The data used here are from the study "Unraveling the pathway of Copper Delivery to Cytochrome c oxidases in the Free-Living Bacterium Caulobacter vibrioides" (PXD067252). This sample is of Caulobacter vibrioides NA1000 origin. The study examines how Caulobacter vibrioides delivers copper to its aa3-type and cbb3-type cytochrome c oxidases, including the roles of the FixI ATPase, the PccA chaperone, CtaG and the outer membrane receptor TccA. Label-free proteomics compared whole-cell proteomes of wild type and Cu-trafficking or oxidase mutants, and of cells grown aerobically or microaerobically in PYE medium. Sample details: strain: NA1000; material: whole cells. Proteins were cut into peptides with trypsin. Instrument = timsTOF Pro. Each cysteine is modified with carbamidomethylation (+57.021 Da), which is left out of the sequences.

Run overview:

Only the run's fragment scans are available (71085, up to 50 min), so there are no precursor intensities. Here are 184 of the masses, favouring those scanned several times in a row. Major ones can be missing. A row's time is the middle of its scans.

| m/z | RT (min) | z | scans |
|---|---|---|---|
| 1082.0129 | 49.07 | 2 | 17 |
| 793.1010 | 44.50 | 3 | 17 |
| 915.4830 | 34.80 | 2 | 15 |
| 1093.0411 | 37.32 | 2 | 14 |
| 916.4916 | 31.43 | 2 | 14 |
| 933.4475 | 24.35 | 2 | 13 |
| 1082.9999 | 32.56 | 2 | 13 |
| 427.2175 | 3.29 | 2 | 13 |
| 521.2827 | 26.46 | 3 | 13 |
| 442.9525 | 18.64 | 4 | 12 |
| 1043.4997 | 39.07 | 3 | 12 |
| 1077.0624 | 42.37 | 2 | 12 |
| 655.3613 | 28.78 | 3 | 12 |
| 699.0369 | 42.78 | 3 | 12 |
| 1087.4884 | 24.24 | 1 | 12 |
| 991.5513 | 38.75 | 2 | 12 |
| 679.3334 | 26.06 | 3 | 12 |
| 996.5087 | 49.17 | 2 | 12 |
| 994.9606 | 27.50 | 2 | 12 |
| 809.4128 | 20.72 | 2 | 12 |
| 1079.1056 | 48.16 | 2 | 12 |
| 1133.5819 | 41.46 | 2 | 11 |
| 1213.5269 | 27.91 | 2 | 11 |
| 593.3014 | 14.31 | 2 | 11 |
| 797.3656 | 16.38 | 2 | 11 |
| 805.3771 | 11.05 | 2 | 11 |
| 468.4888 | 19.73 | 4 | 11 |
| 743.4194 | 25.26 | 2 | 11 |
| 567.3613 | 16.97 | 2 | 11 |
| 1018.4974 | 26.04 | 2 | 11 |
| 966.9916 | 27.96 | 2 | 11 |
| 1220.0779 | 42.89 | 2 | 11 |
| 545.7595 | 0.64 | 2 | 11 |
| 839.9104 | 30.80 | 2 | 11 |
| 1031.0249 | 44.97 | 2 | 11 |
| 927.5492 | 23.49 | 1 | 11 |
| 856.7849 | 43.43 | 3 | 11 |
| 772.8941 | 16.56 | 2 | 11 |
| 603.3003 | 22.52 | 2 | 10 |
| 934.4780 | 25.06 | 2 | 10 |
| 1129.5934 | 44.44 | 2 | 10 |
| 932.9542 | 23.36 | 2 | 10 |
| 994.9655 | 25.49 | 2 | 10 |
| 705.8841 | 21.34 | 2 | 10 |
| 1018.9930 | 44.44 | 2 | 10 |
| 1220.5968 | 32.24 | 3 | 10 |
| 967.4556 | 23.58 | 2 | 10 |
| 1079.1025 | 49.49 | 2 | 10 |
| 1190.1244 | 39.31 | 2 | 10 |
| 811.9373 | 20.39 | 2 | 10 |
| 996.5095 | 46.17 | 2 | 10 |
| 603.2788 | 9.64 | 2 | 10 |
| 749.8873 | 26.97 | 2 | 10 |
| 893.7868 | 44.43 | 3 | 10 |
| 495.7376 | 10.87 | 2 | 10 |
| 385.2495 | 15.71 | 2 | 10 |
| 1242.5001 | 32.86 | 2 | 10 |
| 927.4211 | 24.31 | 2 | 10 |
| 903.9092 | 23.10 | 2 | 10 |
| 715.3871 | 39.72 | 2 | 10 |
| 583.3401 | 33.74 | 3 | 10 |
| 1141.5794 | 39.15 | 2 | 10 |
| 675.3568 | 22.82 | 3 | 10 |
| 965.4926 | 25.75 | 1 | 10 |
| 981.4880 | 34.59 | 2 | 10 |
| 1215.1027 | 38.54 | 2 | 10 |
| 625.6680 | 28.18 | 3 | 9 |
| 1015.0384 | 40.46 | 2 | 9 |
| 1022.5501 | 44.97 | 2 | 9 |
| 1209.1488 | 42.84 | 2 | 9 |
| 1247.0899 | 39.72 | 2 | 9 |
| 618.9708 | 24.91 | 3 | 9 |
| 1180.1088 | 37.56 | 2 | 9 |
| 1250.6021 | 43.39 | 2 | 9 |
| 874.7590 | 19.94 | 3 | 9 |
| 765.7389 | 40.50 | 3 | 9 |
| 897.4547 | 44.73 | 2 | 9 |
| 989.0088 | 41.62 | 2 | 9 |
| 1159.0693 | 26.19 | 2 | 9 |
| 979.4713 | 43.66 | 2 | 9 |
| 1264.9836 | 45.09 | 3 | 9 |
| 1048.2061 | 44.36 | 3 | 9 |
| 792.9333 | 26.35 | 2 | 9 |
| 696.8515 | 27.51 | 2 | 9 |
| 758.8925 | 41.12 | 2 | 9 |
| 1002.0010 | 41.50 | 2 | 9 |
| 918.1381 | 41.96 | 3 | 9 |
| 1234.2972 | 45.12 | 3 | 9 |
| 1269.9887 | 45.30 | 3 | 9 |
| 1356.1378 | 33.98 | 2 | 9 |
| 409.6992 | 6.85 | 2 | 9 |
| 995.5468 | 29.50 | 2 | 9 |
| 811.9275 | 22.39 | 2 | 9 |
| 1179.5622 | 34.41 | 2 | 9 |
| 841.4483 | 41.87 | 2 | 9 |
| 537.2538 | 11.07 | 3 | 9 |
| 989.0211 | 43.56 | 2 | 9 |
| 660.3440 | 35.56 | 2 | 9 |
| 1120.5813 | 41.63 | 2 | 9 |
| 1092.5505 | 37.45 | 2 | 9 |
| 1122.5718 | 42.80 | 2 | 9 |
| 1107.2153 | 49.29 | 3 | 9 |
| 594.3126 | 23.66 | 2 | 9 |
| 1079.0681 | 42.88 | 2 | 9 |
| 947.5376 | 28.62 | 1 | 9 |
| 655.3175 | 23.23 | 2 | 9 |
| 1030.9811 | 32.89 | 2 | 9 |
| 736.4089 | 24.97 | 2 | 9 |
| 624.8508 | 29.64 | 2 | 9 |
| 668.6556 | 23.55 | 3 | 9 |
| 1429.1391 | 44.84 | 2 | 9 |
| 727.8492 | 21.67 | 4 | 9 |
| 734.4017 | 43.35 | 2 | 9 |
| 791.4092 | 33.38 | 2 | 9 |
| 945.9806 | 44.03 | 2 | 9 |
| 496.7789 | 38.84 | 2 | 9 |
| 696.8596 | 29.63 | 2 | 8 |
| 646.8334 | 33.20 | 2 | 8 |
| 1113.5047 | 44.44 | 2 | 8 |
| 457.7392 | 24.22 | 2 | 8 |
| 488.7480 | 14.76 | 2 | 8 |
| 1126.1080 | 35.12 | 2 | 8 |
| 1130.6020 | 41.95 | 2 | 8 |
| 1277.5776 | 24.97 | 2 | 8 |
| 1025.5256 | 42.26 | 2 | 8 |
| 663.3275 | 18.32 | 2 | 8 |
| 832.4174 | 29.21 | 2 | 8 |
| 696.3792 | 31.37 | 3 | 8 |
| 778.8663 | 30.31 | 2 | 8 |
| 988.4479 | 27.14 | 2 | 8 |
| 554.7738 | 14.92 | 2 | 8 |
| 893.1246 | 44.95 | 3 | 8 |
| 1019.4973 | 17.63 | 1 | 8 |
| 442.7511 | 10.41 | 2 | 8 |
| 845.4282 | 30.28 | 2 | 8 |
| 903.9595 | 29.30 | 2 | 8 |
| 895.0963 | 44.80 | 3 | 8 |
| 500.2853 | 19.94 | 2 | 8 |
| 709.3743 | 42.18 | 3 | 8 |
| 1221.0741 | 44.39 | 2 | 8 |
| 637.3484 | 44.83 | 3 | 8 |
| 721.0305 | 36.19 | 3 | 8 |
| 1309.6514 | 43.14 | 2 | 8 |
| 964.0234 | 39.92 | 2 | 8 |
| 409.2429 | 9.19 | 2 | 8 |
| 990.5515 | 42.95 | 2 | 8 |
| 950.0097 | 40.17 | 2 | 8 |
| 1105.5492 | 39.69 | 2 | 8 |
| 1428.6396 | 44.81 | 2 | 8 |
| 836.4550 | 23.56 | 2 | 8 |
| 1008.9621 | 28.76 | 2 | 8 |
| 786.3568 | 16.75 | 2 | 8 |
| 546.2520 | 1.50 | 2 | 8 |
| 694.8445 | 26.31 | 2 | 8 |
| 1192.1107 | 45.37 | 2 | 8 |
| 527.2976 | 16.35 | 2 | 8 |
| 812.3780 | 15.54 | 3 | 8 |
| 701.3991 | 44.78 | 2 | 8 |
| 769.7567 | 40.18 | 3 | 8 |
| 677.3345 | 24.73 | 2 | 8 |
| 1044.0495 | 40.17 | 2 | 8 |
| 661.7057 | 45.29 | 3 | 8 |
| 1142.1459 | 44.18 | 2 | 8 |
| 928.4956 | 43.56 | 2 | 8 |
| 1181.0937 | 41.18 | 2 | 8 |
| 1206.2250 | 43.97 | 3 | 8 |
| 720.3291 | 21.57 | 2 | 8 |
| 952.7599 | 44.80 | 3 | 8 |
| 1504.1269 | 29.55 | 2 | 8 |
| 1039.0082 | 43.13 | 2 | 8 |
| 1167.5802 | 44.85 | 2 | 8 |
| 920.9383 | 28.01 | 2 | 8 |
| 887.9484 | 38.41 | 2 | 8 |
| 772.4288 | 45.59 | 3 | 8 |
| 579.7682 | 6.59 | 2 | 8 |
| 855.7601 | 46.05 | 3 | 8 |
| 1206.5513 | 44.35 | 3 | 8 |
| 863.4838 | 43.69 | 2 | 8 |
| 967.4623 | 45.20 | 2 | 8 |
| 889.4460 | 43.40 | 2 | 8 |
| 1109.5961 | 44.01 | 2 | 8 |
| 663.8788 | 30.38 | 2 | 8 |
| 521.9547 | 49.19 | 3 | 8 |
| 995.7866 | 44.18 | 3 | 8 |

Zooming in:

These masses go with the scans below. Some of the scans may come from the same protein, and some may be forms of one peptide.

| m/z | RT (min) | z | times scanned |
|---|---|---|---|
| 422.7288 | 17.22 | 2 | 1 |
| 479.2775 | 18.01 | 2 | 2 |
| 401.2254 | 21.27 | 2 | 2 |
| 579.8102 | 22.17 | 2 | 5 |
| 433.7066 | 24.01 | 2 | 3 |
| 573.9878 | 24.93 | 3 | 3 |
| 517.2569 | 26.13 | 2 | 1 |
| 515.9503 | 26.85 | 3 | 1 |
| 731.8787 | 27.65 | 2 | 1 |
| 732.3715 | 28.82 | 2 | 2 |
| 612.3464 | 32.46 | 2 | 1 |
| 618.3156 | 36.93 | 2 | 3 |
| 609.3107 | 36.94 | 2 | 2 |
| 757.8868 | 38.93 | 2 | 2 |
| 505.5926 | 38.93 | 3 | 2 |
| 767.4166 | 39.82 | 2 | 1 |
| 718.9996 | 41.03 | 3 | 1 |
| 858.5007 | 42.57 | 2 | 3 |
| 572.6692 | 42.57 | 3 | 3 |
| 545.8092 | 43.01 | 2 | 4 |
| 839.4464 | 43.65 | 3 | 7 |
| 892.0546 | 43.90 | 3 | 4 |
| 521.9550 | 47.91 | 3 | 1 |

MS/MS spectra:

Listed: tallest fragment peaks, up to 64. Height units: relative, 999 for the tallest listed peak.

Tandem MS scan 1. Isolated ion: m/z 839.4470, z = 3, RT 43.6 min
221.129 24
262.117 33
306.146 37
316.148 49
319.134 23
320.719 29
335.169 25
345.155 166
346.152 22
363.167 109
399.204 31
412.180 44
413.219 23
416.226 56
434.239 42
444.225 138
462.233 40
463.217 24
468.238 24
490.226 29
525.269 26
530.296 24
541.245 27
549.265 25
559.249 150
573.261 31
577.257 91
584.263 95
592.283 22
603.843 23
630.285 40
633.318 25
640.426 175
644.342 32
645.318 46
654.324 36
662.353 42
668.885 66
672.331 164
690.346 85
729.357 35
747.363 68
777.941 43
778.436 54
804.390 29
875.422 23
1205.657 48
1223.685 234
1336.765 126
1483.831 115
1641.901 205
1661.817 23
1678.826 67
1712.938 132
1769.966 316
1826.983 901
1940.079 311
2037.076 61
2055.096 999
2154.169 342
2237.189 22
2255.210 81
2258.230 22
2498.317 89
Best match: GGFTVDLGGASAFLPGSQVDIRPVR, probability 99%
Peak annotations: 262.117 -> b3 | 306.146 -> int. GFT | 316.148 -> int. TVD | 320.719 -> y5 2+ | 335.169 -> a4 | 345.155 -> b4-H2O | 363.167 -> b4 | 434.239 -> a5 | 444.225 -> b5-H2O | 462.233 -> b5 | 463.217 -> int. FTVD | 549.265 -> a6 | 559.249 -> b6-H2O | 577.257 -> b6 | 584.263 -> int. PGSQVD | 640.426 -> y5 | 662.353 -> a7 | 668.885 -> y12 2+ | 672.331 -> b7-H2O | 690.346 -> b7 | 729.357 -> b8-H2O | 747.363 -> b8 | 777.941 -> y14 2+ | 804.390 -> b9 | 875.422 -> b10 | 1205.657 -> y11-H2O | 1223.685 -> y11 | 1336.765 -> y12 | 1483.831 -> y13 | 1641.901 -> y15 | 1712.938 -> y16 | 1769.966 -> y17 | 1826.983 -> y18 | 1940.079 -> y19 | 2037.076 -> y20-H2O | 2055.096 -> y20 | 2154.169 -> y21 | 2237.189 -> y22-H2O | 2255.210 -> y22

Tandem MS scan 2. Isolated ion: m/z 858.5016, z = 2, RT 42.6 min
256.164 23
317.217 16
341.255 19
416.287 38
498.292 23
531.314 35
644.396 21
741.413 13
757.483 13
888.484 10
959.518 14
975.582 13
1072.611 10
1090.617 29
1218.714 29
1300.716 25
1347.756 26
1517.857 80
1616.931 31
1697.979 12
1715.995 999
Best match: VVGIEKDFAIIDVGLK, probability 99%
Peak annotations: 256.164 -> b3 | 317.217 -> y3 | 416.287 -> y4 | 498.292 -> b5 | 531.314 -> y5 | 644.396 -> y6 | 741.413 -> b7 | 757.483 -> y7 | 888.484 -> b8 | 959.518 -> b9 | 975.582 -> y9 | 1072.611 -> b10 | 1090.617 -> y10 | 1218.714 -> y11 | 1300.716 -> b12 | 1347.756 -> y12 | 1517.857 -> y14 | 1616.931 -> y15 | 1715.995 -> p

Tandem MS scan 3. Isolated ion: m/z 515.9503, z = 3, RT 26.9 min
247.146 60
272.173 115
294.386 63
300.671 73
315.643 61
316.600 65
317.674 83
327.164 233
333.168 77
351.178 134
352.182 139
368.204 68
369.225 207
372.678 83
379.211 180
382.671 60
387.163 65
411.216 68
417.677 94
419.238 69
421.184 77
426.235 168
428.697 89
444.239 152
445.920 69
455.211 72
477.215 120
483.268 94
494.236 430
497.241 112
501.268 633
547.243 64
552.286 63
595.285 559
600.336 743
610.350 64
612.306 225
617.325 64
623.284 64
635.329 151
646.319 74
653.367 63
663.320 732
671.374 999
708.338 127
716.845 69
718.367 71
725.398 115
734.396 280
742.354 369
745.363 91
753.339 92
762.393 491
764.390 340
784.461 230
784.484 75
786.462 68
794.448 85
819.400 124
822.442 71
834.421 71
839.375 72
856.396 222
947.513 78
Best match: VNHPSQVLAVGDT(-h2o)VK, probability 60%; alternatively VNHPSQVLAVGD(-h2o)TVK, probability 25%
Peak annotations (best match): 300.671 -> y6 2+ | 333.168 -> b3-H2O | 351.178 -> b3 | 426.235 -> y4-H2O | 501.268 -> y5 | 600.336 -> y6 | 635.329 -> a6 | 653.367 -> y7-H2O | 663.320 -> b6 | 671.374 -> y7 | 734.396 -> a7 | 745.363 -> b7-NH3 | 762.393 -> b7 | 784.461 -> y8

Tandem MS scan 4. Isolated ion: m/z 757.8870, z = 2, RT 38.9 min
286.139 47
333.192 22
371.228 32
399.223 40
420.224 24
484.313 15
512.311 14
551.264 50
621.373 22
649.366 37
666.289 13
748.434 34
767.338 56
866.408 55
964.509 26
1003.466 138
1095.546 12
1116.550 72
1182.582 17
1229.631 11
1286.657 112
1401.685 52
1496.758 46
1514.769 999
Best match: IDGLLHVTDMSWK, probability 99%
Peak annotations: 286.139 -> b3 | 333.192 -> y2 | 371.228 -> a4 | 399.223 -> b4 | 420.224 -> y3 | 484.313 -> a5 | 512.311 -> b5 | 551.264 -> y4 | 621.373 -> a6 | 649.366 -> b6 | 666.289 -> y5 | 748.434 -> b7 | 767.338 -> y6 | 866.408 -> y7 | 964.509 -> b9 | 1003.466 -> y8 | 1095.546 -> b10 | 1116.550 -> y9 | 1182.582 -> b11 | 1229.631 -> y10 | 1286.657 -> y11 | 1401.685 -> y12 | 1514.769 -> p

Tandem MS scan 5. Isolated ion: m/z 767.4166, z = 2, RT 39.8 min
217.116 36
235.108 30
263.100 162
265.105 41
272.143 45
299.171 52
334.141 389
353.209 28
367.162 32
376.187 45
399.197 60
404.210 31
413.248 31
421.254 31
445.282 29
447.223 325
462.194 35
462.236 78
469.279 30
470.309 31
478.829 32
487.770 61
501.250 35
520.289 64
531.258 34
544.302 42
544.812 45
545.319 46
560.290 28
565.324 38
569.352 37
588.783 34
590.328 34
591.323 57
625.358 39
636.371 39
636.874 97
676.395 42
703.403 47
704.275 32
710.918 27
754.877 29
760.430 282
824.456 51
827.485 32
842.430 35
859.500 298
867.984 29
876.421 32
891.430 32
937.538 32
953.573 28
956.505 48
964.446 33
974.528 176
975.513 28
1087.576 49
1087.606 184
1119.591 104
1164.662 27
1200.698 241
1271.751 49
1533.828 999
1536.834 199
Best match: DFAIIDVGLKTEGR, probability 99%
Peak annotations: 235.108 -> a2 | 263.100 -> b2 | 334.141 -> b3 | 421.254 -> y8-H2O 2+ | 445.282 -> int. FAII | 447.223 -> b4 | 462.236 -> y4 | 487.770 -> y9 2+ | 544.302 -> y10 2+ | 590.328 -> y5 | 636.371 -> y12 2+ | 703.403 -> y6 | 760.430 -> y7 | 859.500 -> y8 | 956.505 -> y9-H2O | 974.528 -> y9 | 1087.606 -> y10 | 1200.698 -> y11 | 1271.751 -> y12 | 1533.828 -> p

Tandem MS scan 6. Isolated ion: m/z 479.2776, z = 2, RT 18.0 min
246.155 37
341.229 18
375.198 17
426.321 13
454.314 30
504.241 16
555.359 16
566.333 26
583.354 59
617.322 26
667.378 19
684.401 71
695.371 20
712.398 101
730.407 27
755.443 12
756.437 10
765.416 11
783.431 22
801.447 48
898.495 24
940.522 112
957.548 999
Best match: RAILEEAR, probability 99%
Peak annotations: 246.155 -> y2 | 341.229 -> b3 | 375.198 -> y3 | 426.321 -> a4 | 454.314 -> b4 | 504.241 -> y4 | 555.359 -> a5 | 566.333 -> b5-NH3 | 583.354 -> b5 | 617.322 -> y5 | 684.401 -> a6 | 695.371 -> b6-NH3 | 712.398 -> b6 | 730.407 -> y6 | 755.443 -> a7 | 765.416 -> b7-H2O | 783.431 -> b7 | 801.447 -> y7 | 957.548 -> p

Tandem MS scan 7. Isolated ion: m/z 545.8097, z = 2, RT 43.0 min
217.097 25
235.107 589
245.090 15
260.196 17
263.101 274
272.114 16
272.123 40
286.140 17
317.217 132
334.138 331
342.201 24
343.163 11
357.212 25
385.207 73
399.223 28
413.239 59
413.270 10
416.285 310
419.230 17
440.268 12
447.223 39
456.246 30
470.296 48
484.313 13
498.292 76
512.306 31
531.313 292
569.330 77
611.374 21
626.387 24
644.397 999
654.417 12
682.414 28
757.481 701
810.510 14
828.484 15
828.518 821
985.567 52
Against scan 5, this peptide measures about 443.21 Da lighter. The peaks in common include scan 5's b2, b3 and b4. Shifted by that mass: scan 5's y6 to 260.196 (y2 here), y7 to 317.217 (y3 here), y8 to 416.285 (y4 here), y9 to 531.313 (y5 here), y10 to 644.397 (y6 here).
Best match: DFAIIDVGLK, probability 99%
Peak annotations: 235.107 -> a2 | 245.090 -> b2-H2O | 260.196 -> y2 | 263.101 -> b2 | 272.123 -> int. DVG | 317.217 -> y3 | 334.138 -> b3 | 342.201 -> int. IID | 385.207 -> int. IDVG | 413.239 -> int. AIID | 416.285 -> y4 | 419.230 -> a4 | 447.223 -> b4 | 531.313 -> y5 | 626.387 -> y6-H2O | 644.397 -> y6 | 757.481 -> y7 | 810.510 -> y8-H2O | 828.518 -> y8

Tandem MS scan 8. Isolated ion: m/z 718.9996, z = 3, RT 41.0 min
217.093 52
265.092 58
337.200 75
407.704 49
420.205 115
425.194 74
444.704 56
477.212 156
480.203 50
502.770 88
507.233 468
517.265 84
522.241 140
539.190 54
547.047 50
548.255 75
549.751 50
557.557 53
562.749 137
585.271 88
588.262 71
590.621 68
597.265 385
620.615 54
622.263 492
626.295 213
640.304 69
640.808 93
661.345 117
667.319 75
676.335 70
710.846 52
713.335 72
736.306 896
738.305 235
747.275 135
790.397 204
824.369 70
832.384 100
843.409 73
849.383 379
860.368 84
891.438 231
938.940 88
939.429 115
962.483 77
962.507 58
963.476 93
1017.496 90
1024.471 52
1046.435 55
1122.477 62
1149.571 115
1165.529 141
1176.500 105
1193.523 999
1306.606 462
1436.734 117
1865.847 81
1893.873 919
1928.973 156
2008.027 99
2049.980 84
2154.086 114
Best match: FNPTRDDFEALLNDSMGGR, probability 90%
Peak annotations: 420.205 -> y4 | 425.194 -> y8 2+ | 507.233 -> y5 | 517.265 -> y10 2+ | 588.262 -> b10-H2O 2+ | 597.265 -> b10 2+ | 622.263 -> y6 | 713.335 -> p-NH3 3+ | 736.306 -> y7 | 849.383 -> y8 | 938.940 -> y17-NH3 2+ | 962.483 -> y9 | 1122.477 -> b9 | 1165.529 -> a10 | 1176.500 -> b10-NH3 | 1193.523 -> b10 | 1306.606 -> b11 | 1893.873 -> y17

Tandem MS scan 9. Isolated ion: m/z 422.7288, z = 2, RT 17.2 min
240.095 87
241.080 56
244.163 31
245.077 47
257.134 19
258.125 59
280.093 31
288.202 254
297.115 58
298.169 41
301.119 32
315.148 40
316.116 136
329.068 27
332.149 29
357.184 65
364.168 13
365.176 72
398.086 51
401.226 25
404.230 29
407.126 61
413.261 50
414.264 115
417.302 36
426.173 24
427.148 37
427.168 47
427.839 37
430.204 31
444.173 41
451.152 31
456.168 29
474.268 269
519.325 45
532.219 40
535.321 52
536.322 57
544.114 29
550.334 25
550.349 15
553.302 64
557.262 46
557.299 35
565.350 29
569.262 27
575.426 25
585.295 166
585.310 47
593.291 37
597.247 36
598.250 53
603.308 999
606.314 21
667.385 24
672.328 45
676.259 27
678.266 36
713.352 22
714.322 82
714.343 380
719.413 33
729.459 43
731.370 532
Best match: LQEGEIR, probability 95%
Peak annotations: 288.202 -> y2 | 316.116 -> int. EGE | 357.184 -> y6-H2O 2+ | 444.173 -> int. QEGE | 474.268 -> y4 | 557.262 -> b5 | 585.295 -> y5-H2O | 603.308 -> y5 | 713.352 -> y6-H2O | 714.343 -> y6-NH3 | 731.370 -> y6

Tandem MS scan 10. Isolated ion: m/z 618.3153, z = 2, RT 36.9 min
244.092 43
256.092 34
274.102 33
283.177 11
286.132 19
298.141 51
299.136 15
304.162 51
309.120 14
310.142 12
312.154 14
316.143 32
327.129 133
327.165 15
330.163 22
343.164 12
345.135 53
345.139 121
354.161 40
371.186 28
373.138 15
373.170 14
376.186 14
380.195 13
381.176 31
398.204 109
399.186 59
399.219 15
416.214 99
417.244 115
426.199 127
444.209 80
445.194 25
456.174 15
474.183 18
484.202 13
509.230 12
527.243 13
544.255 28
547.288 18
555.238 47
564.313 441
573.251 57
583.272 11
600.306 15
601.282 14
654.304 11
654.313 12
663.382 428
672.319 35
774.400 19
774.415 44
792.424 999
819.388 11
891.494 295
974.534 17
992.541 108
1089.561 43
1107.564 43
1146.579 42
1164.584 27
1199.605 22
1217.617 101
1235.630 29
Best match: AGDTVEVFLER, probability 99%
Peak annotations: 244.092 -> b3 | 256.092 -> int. GDT-H2O | 274.102 -> int. GDT | 304.162 -> y2 | 312.154 -> int. TVE-H2O | 327.129 -> b4-H2O | 330.163 -> int. TVE | 345.139 -> b4 | 373.170 -> int. GDTV | 376.186 -> int. EVF | 416.214 -> a5 | 417.244 -> y3 | 426.199 -> b5-H2O | 444.209 -> b5 | 445.194 -> int. DTVE | 547.288 -> y4-NH3 | 555.238 -> b6-H2O | 564.313 -> y4 | 573.251 -> b6 | 654.313 -> b7-H2O | 663.382 -> y5 | 672.319 -> b7 | 774.415 -> y6-H2O | 792.424 -> y6 | 819.388 -> b8 | 891.494 -> y7 | 974.534 -> y8-H2O | 992.541 -> y8 | 1089.561 -> y9-H2O | 1107.564 -> y9 | 1146.579 -> y10-H2O | 1164.584 -> y10 | 1235.630 -> p

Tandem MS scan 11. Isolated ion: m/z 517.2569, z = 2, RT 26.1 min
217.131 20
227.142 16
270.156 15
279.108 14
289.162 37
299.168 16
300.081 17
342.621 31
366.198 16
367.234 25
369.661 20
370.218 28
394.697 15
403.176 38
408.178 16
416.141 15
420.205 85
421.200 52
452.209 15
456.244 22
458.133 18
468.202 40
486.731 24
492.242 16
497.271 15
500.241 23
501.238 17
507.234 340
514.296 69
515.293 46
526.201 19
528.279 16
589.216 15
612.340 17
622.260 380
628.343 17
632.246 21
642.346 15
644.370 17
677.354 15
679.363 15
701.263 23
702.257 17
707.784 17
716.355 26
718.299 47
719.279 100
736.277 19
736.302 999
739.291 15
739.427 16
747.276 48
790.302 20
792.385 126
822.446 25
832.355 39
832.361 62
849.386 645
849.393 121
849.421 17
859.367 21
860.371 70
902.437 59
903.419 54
Compared with scan 8, the neutral mass is about 1121.48 Da lighter. Recurring here: scan 8's y4, y5, y6, y7 and y8.
Best match: ALLNDSMGGR, probability 99%
Peak annotations: 289.162 -> y3 | 403.176 -> y4-NH3 | 420.205 -> y4 | 456.244 -> int. LLND | 507.234 -> y5 | 622.260 -> y6 | 718.299 -> y7-H2O | 719.279 -> y7-NH3 | 736.302 -> y7 | 832.361 -> y8-NH3 | 849.386 -> y8

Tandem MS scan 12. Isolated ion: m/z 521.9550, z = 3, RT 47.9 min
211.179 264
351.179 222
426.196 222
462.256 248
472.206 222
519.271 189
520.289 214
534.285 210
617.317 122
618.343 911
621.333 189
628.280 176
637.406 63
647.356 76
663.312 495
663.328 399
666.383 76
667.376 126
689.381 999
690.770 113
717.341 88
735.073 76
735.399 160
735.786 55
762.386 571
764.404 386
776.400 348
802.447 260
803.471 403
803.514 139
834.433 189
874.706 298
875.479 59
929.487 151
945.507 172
Best match: VNHPSQVLAVGDTVK, probability 99%
Peak annotations: 351.179 -> b3 | 462.256 -> y4 | 519.271 -> y5 | 618.343 -> y6 | 663.328 -> b6 | 689.381 -> y7 | 762.386 -> b7 | 875.479 -> b8 | 929.487 -> b9-NH3

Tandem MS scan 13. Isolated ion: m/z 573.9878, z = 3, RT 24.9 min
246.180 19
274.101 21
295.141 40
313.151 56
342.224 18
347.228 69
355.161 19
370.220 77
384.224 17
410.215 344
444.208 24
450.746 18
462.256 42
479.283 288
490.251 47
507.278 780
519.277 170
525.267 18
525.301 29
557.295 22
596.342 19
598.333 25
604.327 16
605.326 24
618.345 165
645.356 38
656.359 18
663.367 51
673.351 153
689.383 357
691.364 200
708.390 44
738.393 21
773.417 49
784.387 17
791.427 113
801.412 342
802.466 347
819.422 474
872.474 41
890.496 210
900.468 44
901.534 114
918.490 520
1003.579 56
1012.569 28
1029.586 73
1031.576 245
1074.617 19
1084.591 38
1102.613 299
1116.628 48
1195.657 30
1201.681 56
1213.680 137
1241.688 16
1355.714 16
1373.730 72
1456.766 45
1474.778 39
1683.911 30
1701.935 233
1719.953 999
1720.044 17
Compared with scan 12, this peptide measures about 156.10 Da heavier. Shared peaks include scan 12's y4, y5, y6 and y7. Moved by the same mass: scan 12's b3 to 507.278 (b4 here), b6 to 819.422 (b7 here), b7 to 918.490 (b8 here), b8 to 1031.576 (b9 here).
Best match: RVNHPSQVLAVGDTVK, probability 99%
Peak annotations: 246.180 -> y2 | 274.101 -> int. GDT | 295.141 -> int. PSQ-H2O | 313.151 -> int. PSQ | 342.224 -> a3 | 347.228 -> y3 | 370.220 -> b3 | 410.215 -> b7 2+ | 450.746 -> b8-H2O 2+ | 462.256 -> y4 | 479.283 -> a4 | 490.251 -> b4-NH3 | 507.278 -> b4 | 519.277 -> y5 | 525.301 -> int. PSQVL | 596.342 -> int. PSQVLA | 598.333 -> y12-H2O 2+ | 604.327 -> b5 | 618.345 -> y6 | 663.367 -> a6 | 673.351 -> b6-H2O | 689.383 -> y7 | 691.364 -> b6 | 773.417 -> y15-H2O 2+ | 791.427 -> a7 | 801.412 -> b7-H2O | 802.466 -> y8 | 819.422 -> b7 | 890.496 -> a8 | 901.534 -> y9 | 918.490 -> b8 | 1003.579 -> a9 | 1012.569 -> y10-NH3 | 1029.586 -> y10 | 1031.576 -> b9 | 1074.617 -> a10 | 1102.613 -> b10 | 1116.628 -> y11 | 1201.681 -> b11 | 1213.680 -> y12 | 1355.714 -> b13-H2O | 1373.730 -> b13 | 1456.766 -> b14-H2O | 1474.778 -> b14 | 1719.953 -> p

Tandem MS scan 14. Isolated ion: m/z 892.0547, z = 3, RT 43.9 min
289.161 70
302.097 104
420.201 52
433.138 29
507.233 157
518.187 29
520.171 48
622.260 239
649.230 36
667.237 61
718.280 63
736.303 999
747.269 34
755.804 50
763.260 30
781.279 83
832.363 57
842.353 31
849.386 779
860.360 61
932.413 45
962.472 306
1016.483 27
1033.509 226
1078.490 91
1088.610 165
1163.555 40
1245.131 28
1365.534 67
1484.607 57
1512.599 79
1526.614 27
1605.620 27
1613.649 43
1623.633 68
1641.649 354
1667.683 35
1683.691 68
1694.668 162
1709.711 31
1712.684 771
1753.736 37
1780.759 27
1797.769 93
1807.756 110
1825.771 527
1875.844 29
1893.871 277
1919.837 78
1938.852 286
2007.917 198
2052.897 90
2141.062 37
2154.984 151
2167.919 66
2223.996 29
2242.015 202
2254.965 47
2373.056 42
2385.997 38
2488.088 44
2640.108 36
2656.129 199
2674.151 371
Relative to scan 8, the neutral mass is about 519.17 Da heavier. Recurring here: scan 8's y4, y5, y6, y7, y8, y9 and y17. Shifted by that mass: that scan's b9 to 1641.649 (b14 here), b10 to 1712.684 (b15 here), b11 to 1825.771 (b16 here).
Best match: ADDMSFNPTRDDFEALLNDSMGGR, probability 99%
Peak annotations: 289.161 -> y3 | 302.097 -> b3 | 420.201 -> y4 | 433.138 -> b4 | 507.233 -> y5 | 520.171 -> b5 | 622.260 -> y6 | 649.230 -> b6-H2O | 667.237 -> b6 | 736.303 -> y7 | 781.279 -> b7 | 832.363 -> y8-NH3 | 849.386 -> y8 | 962.472 -> y9 | 1016.483 -> y10-NH3 | 1033.509 -> y10 | 1365.534 -> b12 | 1484.607 -> a13 | 1512.599 -> b13 | 1613.649 -> a14 | 1623.633 -> b14-H2O | 1641.649 -> b14 | 1694.668 -> b15-H2O | 1712.684 -> b15 | 1797.769 -> a16 | 1807.756 -> b16-H2O | 1825.771 -> b16 | 1893.871 -> y17 | 1938.852 -> b17 | 2007.917 -> y18 | 2052.897 -> b18 | 2154.984 -> y19 | 2167.919 -> b19 | 2223.996 -> y20-H2O | 2242.015 -> y20 | 2254.965 -> b20 | 2373.056 -> y21 | 2385.997 -> b21 | 2488.088 -> y22 | 2674.151 -> p

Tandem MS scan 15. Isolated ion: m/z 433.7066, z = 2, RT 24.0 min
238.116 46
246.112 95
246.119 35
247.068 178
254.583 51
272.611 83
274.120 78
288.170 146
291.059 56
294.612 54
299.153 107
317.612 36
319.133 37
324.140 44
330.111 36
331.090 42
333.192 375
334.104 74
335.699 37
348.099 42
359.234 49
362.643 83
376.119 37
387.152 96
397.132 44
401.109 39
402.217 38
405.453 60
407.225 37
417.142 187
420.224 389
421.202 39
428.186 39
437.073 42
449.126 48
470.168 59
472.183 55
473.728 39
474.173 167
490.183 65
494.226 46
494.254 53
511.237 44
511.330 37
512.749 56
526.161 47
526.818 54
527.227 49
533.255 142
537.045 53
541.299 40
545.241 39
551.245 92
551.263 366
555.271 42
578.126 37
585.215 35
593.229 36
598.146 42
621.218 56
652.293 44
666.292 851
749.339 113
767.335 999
Relative to scan 4, the neutral mass is about 648.36 Da lighter. The peaks in common include scan 4's y2, y3, y4, y5 and y6.
Best match: VTDMSWK, probability 99%
Peak annotations: 274.120 -> int. SW | 333.192 -> y2 | 334.104 -> int. DMS | 402.217 -> y3-H2O | 420.224 -> y3 | 533.255 -> y4-H2O | 551.263 -> y4 | 666.292 -> y5 | 767.335 -> y6

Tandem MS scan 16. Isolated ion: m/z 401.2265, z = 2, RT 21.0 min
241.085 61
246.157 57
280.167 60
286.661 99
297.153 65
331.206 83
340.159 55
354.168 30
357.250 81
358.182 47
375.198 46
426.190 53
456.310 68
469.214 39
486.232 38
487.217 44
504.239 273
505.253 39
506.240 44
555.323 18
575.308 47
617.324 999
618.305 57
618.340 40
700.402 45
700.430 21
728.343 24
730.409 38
Compared with scan 6, the neutral mass is about 156.10 Da lighter. The peaks in common include scan 6's y2, y3, y4, y5 and y6.
Best match: AILEEAR, probability 99%
Peak annotations: 246.157 -> y2 | 375.198 -> y3 | 486.232 -> y4-H2O | 487.217 -> y4-NH3 | 504.239 -> y4 | 617.324 -> y5 | 730.409 -> y6

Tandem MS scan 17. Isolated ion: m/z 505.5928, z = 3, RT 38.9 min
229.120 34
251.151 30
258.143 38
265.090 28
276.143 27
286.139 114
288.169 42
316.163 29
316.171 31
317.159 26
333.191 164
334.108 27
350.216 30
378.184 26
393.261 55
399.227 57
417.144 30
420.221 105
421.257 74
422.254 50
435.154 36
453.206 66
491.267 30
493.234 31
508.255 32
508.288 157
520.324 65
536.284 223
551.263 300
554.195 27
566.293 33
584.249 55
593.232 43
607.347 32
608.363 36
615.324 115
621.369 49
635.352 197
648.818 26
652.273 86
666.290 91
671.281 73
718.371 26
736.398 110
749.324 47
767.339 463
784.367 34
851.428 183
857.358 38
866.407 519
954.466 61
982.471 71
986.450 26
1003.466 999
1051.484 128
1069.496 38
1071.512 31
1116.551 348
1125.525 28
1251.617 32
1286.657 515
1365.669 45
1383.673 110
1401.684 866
Same neutral mass as scan 4, in a different charge state and at about the same time. Shared peaks include scan 4's y4, y5, y6, y7, y8, y9, y11 and y12.
Best match: IDGLLHVTDMSWK, probability 99%
Peak annotations: 229.120 -> b2 | 251.151 -> int. LH | 258.143 -> a3 | 286.139 -> b3 | 316.163 -> y2-NH3 | 333.191 -> y2 | 334.108 -> int. DMS | 350.216 -> int. LHV | 399.227 -> b4 | 420.221 -> y3 | 421.257 -> int. GLLH | 435.154 -> int. TDMS | 453.206 -> int. HVTD | 493.234 -> y8-H2O 2+ | 551.263 -> y4 | 615.324 -> y10 2+ | 666.290 -> y5 | 749.324 -> y6-H2O | 767.339 -> y6 | 866.407 -> y7 | 986.450 -> y8-NH3 | 1003.466 -> y8 | 1116.551 -> y9 | 1286.657 -> y11 | 1383.673 -> y12-H2O | 1401.684 -> y12

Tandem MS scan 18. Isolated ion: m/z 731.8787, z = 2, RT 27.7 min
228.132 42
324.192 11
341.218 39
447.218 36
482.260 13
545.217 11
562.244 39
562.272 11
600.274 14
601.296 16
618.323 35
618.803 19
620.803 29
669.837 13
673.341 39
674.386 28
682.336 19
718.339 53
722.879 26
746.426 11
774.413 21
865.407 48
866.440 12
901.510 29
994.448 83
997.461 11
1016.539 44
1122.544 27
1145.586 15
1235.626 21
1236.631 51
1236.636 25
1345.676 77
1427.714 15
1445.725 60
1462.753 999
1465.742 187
Best match: VQLKEFGVDENGK, probability 99%
Peak annotations: 228.132 -> b2 | 324.192 -> b3-NH3 | 341.218 -> b3 | 447.218 -> y4 | 545.217 -> y5-NH3 | 562.244 -> y5 | 618.323 -> y11 2+ | 673.341 -> y12-H2O 2+ | 682.336 -> y12 2+ | 718.339 -> y7 | 722.879 -> p-H2O 2+ | 865.407 -> y8 | 901.510 -> b8 | 994.448 -> y9 | 1016.539 -> b9 | 1122.544 -> y10 | 1145.586 -> b10 | 1235.626 -> y11 | 1236.636 -> y11 iso1 | 1345.676 -> y12-H2O | 1462.753 -> p

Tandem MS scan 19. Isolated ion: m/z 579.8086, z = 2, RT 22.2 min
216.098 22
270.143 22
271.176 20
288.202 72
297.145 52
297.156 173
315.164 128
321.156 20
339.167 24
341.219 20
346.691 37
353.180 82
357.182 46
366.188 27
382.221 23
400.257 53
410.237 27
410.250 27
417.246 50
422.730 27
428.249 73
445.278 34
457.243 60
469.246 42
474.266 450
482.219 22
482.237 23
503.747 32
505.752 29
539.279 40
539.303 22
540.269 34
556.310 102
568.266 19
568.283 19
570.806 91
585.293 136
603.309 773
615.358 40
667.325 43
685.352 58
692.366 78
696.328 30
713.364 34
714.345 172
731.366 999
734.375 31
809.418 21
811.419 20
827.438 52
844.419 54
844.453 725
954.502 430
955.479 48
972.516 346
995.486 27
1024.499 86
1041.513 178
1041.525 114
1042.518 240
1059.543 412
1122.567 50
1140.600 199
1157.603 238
Relative to scan 9, this peptide measures about 314.16 Da heavier. Shared peaks include scan 9's y2, y4, y5 and y6.
Best match: VSQLQEGEIR, probability 99%
Peak annotations: 216.098 -> int. SQ | 271.176 -> y2-NH3 | 288.202 -> y2 | 297.156 -> b3-H2O | 315.164 -> b3 | 357.182 -> y6-H2O 2+ | 366.188 -> y6 2+ | 400.257 -> a4 | 410.237 -> b4-H2O | 417.246 -> y3 | 422.730 -> y7 2+ | 428.249 -> b4 | 457.243 -> y4-NH3 | 474.266 -> y4 | 539.279 -> b5-NH3 | 556.310 -> b5 | 570.806 -> p-H2O 2+ | 585.293 -> y5-H2O | 603.309 -> y5 | 685.352 -> b6 | 713.364 -> y6-H2O | 714.345 -> y6-NH3 | 731.366 -> y6 | 844.453 -> y7 | 954.502 -> y8-H2O | 955.479 -> y8-NH3 | 972.516 -> y8 | 1041.525 -> y9-H2O | 1042.518 -> y9-NH3 | 1059.543 -> y9

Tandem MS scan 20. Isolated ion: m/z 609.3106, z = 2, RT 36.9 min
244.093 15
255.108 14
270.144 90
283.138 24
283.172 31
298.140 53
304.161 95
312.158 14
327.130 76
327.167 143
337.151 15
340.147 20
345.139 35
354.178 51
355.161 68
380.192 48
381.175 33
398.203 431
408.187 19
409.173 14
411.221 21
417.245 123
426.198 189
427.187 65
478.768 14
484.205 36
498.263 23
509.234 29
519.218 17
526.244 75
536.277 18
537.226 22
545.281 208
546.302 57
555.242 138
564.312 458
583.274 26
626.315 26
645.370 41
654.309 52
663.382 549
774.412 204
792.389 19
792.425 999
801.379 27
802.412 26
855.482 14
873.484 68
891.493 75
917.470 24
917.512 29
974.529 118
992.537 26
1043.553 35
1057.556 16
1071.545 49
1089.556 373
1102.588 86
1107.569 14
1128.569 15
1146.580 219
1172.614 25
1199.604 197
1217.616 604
Compared with scan 10, the neutral mass is about 18.01 Da lighter. Recurring here: scan 10's b3, y2, y3, y4, y5, y6 and y7. Moved by the same mass: that scan's b4 to 327.130, b5 to 426.198, b6 to 555.242, b7 to 654.309, b8 to 801.379.
Best match: AGDT(-h2o)VEVFLER, probability 75%; alternatively AGD(-h2o)TVEVFLER, probability 5%
Peak annotations (best match): 244.093 -> b3 | 298.140 -> int. DT(-h2o)V | 304.161 -> y2 | 312.158 -> int. T(-h2o)VE | 327.130 -> b4 | 355.161 -> int. GDT(-h2o)V | 398.203 -> a5 | 408.187 -> b5-H2O | 411.221 -> int. T(-h2o)VEV | 417.245 -> y3 | 426.198 -> b5 | 478.768 -> y8-H2O 2+ | 536.277 -> y9-H2O 2+ | 537.226 -> b6-H2O | 545.281 -> y9 2+ | 546.302 -> y4-H2O | 555.242 -> b6 | 564.312 -> y4 | 626.315 -> a7 | 645.370 -> y5-H2O | 654.309 -> b7 | 663.382 -> y5 | 774.412 -> y6-H2O | 792.425 -> y6 | 801.379 -> b8 | 873.484 -> y7-H2O | 891.493 -> y7 | 974.529 -> y8 | 1071.545 -> y9-H2O | 1089.556 -> y9 | 1128.569 -> y10-H2O | 1146.580 -> y10 | 1217.616 -> p

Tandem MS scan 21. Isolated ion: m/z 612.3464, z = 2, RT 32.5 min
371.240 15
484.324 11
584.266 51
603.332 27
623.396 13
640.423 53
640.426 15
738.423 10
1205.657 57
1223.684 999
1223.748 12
Best match: PGSQVDIRPVR, probability 60%
Peak annotations: 371.240 -> y3 | 584.266 -> b6 | 603.332 -> p-H2O 2+ | 623.396 -> y5-NH3 | 640.426 -> y5 | 738.423 -> y6-NH3 | 1223.684 -> p

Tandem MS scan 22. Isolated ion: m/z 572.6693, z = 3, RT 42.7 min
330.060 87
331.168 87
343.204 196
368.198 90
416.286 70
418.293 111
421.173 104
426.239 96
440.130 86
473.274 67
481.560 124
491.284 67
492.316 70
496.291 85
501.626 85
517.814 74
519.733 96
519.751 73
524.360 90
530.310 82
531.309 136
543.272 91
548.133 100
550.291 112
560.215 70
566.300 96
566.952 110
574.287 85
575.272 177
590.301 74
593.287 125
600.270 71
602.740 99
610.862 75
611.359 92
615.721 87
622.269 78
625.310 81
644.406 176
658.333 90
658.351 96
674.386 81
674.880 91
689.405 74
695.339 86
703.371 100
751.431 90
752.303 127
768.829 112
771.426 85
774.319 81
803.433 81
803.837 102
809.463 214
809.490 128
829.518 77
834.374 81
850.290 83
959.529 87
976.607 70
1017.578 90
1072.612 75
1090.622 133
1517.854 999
The same neutral mass as scan 2, at another charge and at about the same time. Shared peaks include that scan's b9, b10, y4, y5, y6, y10 and y14.
Best match: VVGIEKDFAIIDVGLK, probability 90%
Peak annotations: 416.286 -> y4 | 531.309 -> y5 | 644.406 -> y6 | 674.386 -> y12 2+ | 959.529 -> b9 | 1072.612 -> b10 | 1090.622 -> y10 | 1517.854 -> y14

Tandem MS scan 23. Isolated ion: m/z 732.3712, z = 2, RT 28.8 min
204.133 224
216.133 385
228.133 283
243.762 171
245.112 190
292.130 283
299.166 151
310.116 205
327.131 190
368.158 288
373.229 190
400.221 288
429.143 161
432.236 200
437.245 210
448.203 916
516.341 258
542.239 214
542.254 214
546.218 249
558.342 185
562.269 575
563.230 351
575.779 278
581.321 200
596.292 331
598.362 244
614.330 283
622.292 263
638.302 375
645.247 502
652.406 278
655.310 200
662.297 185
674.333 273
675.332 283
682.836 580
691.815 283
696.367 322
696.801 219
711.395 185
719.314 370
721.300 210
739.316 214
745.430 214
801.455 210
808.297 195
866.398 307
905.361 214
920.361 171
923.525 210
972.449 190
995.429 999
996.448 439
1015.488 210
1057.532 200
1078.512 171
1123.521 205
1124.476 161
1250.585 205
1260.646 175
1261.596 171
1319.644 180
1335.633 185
Relative to scan 18, the neutral mass is about 0.99 Da heavier. The peaks in common include that scan's b2. Moved by the same mass: that scan's y4 to 448.203, y5 to 563.230, y7 to 719.314, y8 to 866.398, y9 to 995.429.
Best match: VQLKEFGVDEN(deam)GK, probability 95%
Peak annotations: 204.133 -> y2 | 228.133 -> b2 | 448.203 -> y4 | 562.269 -> y10 2+ | 563.230 -> y5 | 581.321 -> b5-NH3 | 598.362 -> b5 | 622.292 -> b11-NH3 2+ | 662.297 -> y6 | 674.333 -> y12-NH3 2+ | 682.836 -> y12 2+ | 719.314 -> y7 | 745.430 -> b6 | 866.398 -> y8 | 995.429 -> y9 | 1123.521 -> y10

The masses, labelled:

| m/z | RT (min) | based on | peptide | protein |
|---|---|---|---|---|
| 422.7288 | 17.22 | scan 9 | LQEGEIR | 30S ribosomal protein S1 (A0A0H3CCW5) |
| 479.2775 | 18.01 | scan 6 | RAILEEAR | 30S ribosomal protein S1 (A0A0H3CCW5) |
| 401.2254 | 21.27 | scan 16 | AILEEAR | 30S ribosomal protein S1 (A0A0H3CCW5) |
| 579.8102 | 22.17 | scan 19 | VSQLQEGEIR | 30S ribosomal protein S1 (A0A0H3CCW5) |
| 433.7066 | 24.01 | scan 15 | VTDMSWK | 30S ribosomal protein S1 (A0A0H3CCW5) |
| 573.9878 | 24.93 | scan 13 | RVNHPSQVLAVGDTVK | 30S ribosomal protein S1 (A0A0H3CCW5) |
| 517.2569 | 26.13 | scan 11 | ALLNDSMGGR | 30S ribosomal protein S1 (A0A0H3CCW5) |
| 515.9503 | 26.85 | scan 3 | VNHPSQVLAVGDT(-h2o)VK (site uncertain) | 30S ribosomal protein S1 (A0A0H3CCW5) |
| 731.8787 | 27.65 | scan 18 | VQLKEFGVDENGK | 30S ribosomal protein S1 (A0A0H3CCW5) |
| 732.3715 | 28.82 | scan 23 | VQLKEFGVDEN(deam)GK | 30S ribosomal protein S1 (A0A0H3CCW5) |
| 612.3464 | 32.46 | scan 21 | PGSQVDIRPVR (uncertain) | 30S ribosomal protein S1 (A0A0H3CCW5), if the peptide is right |
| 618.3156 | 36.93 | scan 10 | AGDTVEVFLER | 30S ribosomal protein S1 (A0A0H3CCW5) |
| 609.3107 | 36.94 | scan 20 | AGDT(-h2o)VEVFLER (uncertain) | 30S ribosomal protein S1 (A0A0H3CCW5), if the peptide is right |
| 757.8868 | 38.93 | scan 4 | IDGLLHVTDMSWK | 30S ribosomal protein S1 (A0A0H3CCW5) |
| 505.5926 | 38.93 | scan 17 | IDGLLHVTDMSWK | 30S ribosomal protein S1 (A0A0H3CCW5) |
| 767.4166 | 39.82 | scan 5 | DFAIIDVGLKTEGR | 30S ribosomal protein S1 (A0A0H3CCW5) |
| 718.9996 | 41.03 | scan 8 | FNPTRDDFEALLNDSMGGR | 30S ribosomal protein S1 (A0A0H3CCW5) |
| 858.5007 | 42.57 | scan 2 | VVGIEKDFAIIDVGLK | 30S ribosomal protein S1 (A0A0H3CCW5) |
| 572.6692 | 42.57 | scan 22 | VVGIEKDFAIIDVGLK | 30S ribosomal protein S1 (A0A0H3CCW5) |
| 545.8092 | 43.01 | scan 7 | DFAIIDVGLK | 30S ribosomal protein S1 (A0A0H3CCW5) |
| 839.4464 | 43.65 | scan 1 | GGFTVDLGGASAFLPGSQVDIRPVR | 30S ribosomal protein S1 (A0A0H3CCW5) |
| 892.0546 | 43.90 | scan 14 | ADDMSFNPTRDDFEALLNDSMGGR | 30S ribosomal protein S1 (A0A0H3CCW5) |
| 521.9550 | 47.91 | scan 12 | VNHPSQVLAVGDTVK | 30S ribosomal protein S1 (A0A0H3CCW5) |

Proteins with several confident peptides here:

- Scans 1, 2, 3, 4, 5, 6, 7, 8, 9, 10, 11, 12, 13, 14, 15, 16, 17, 18, 19, 22 and 23: 17 peptides of 30S ribosomal protein S1 (CCNA_03702, A0A0H3CCW5). These scans cover residues 2-25, 37-69, 74-84, 128-152, 181-188, 196-205 and 224-252 of its 569 residues. Scans 20 and 21 may belong here too.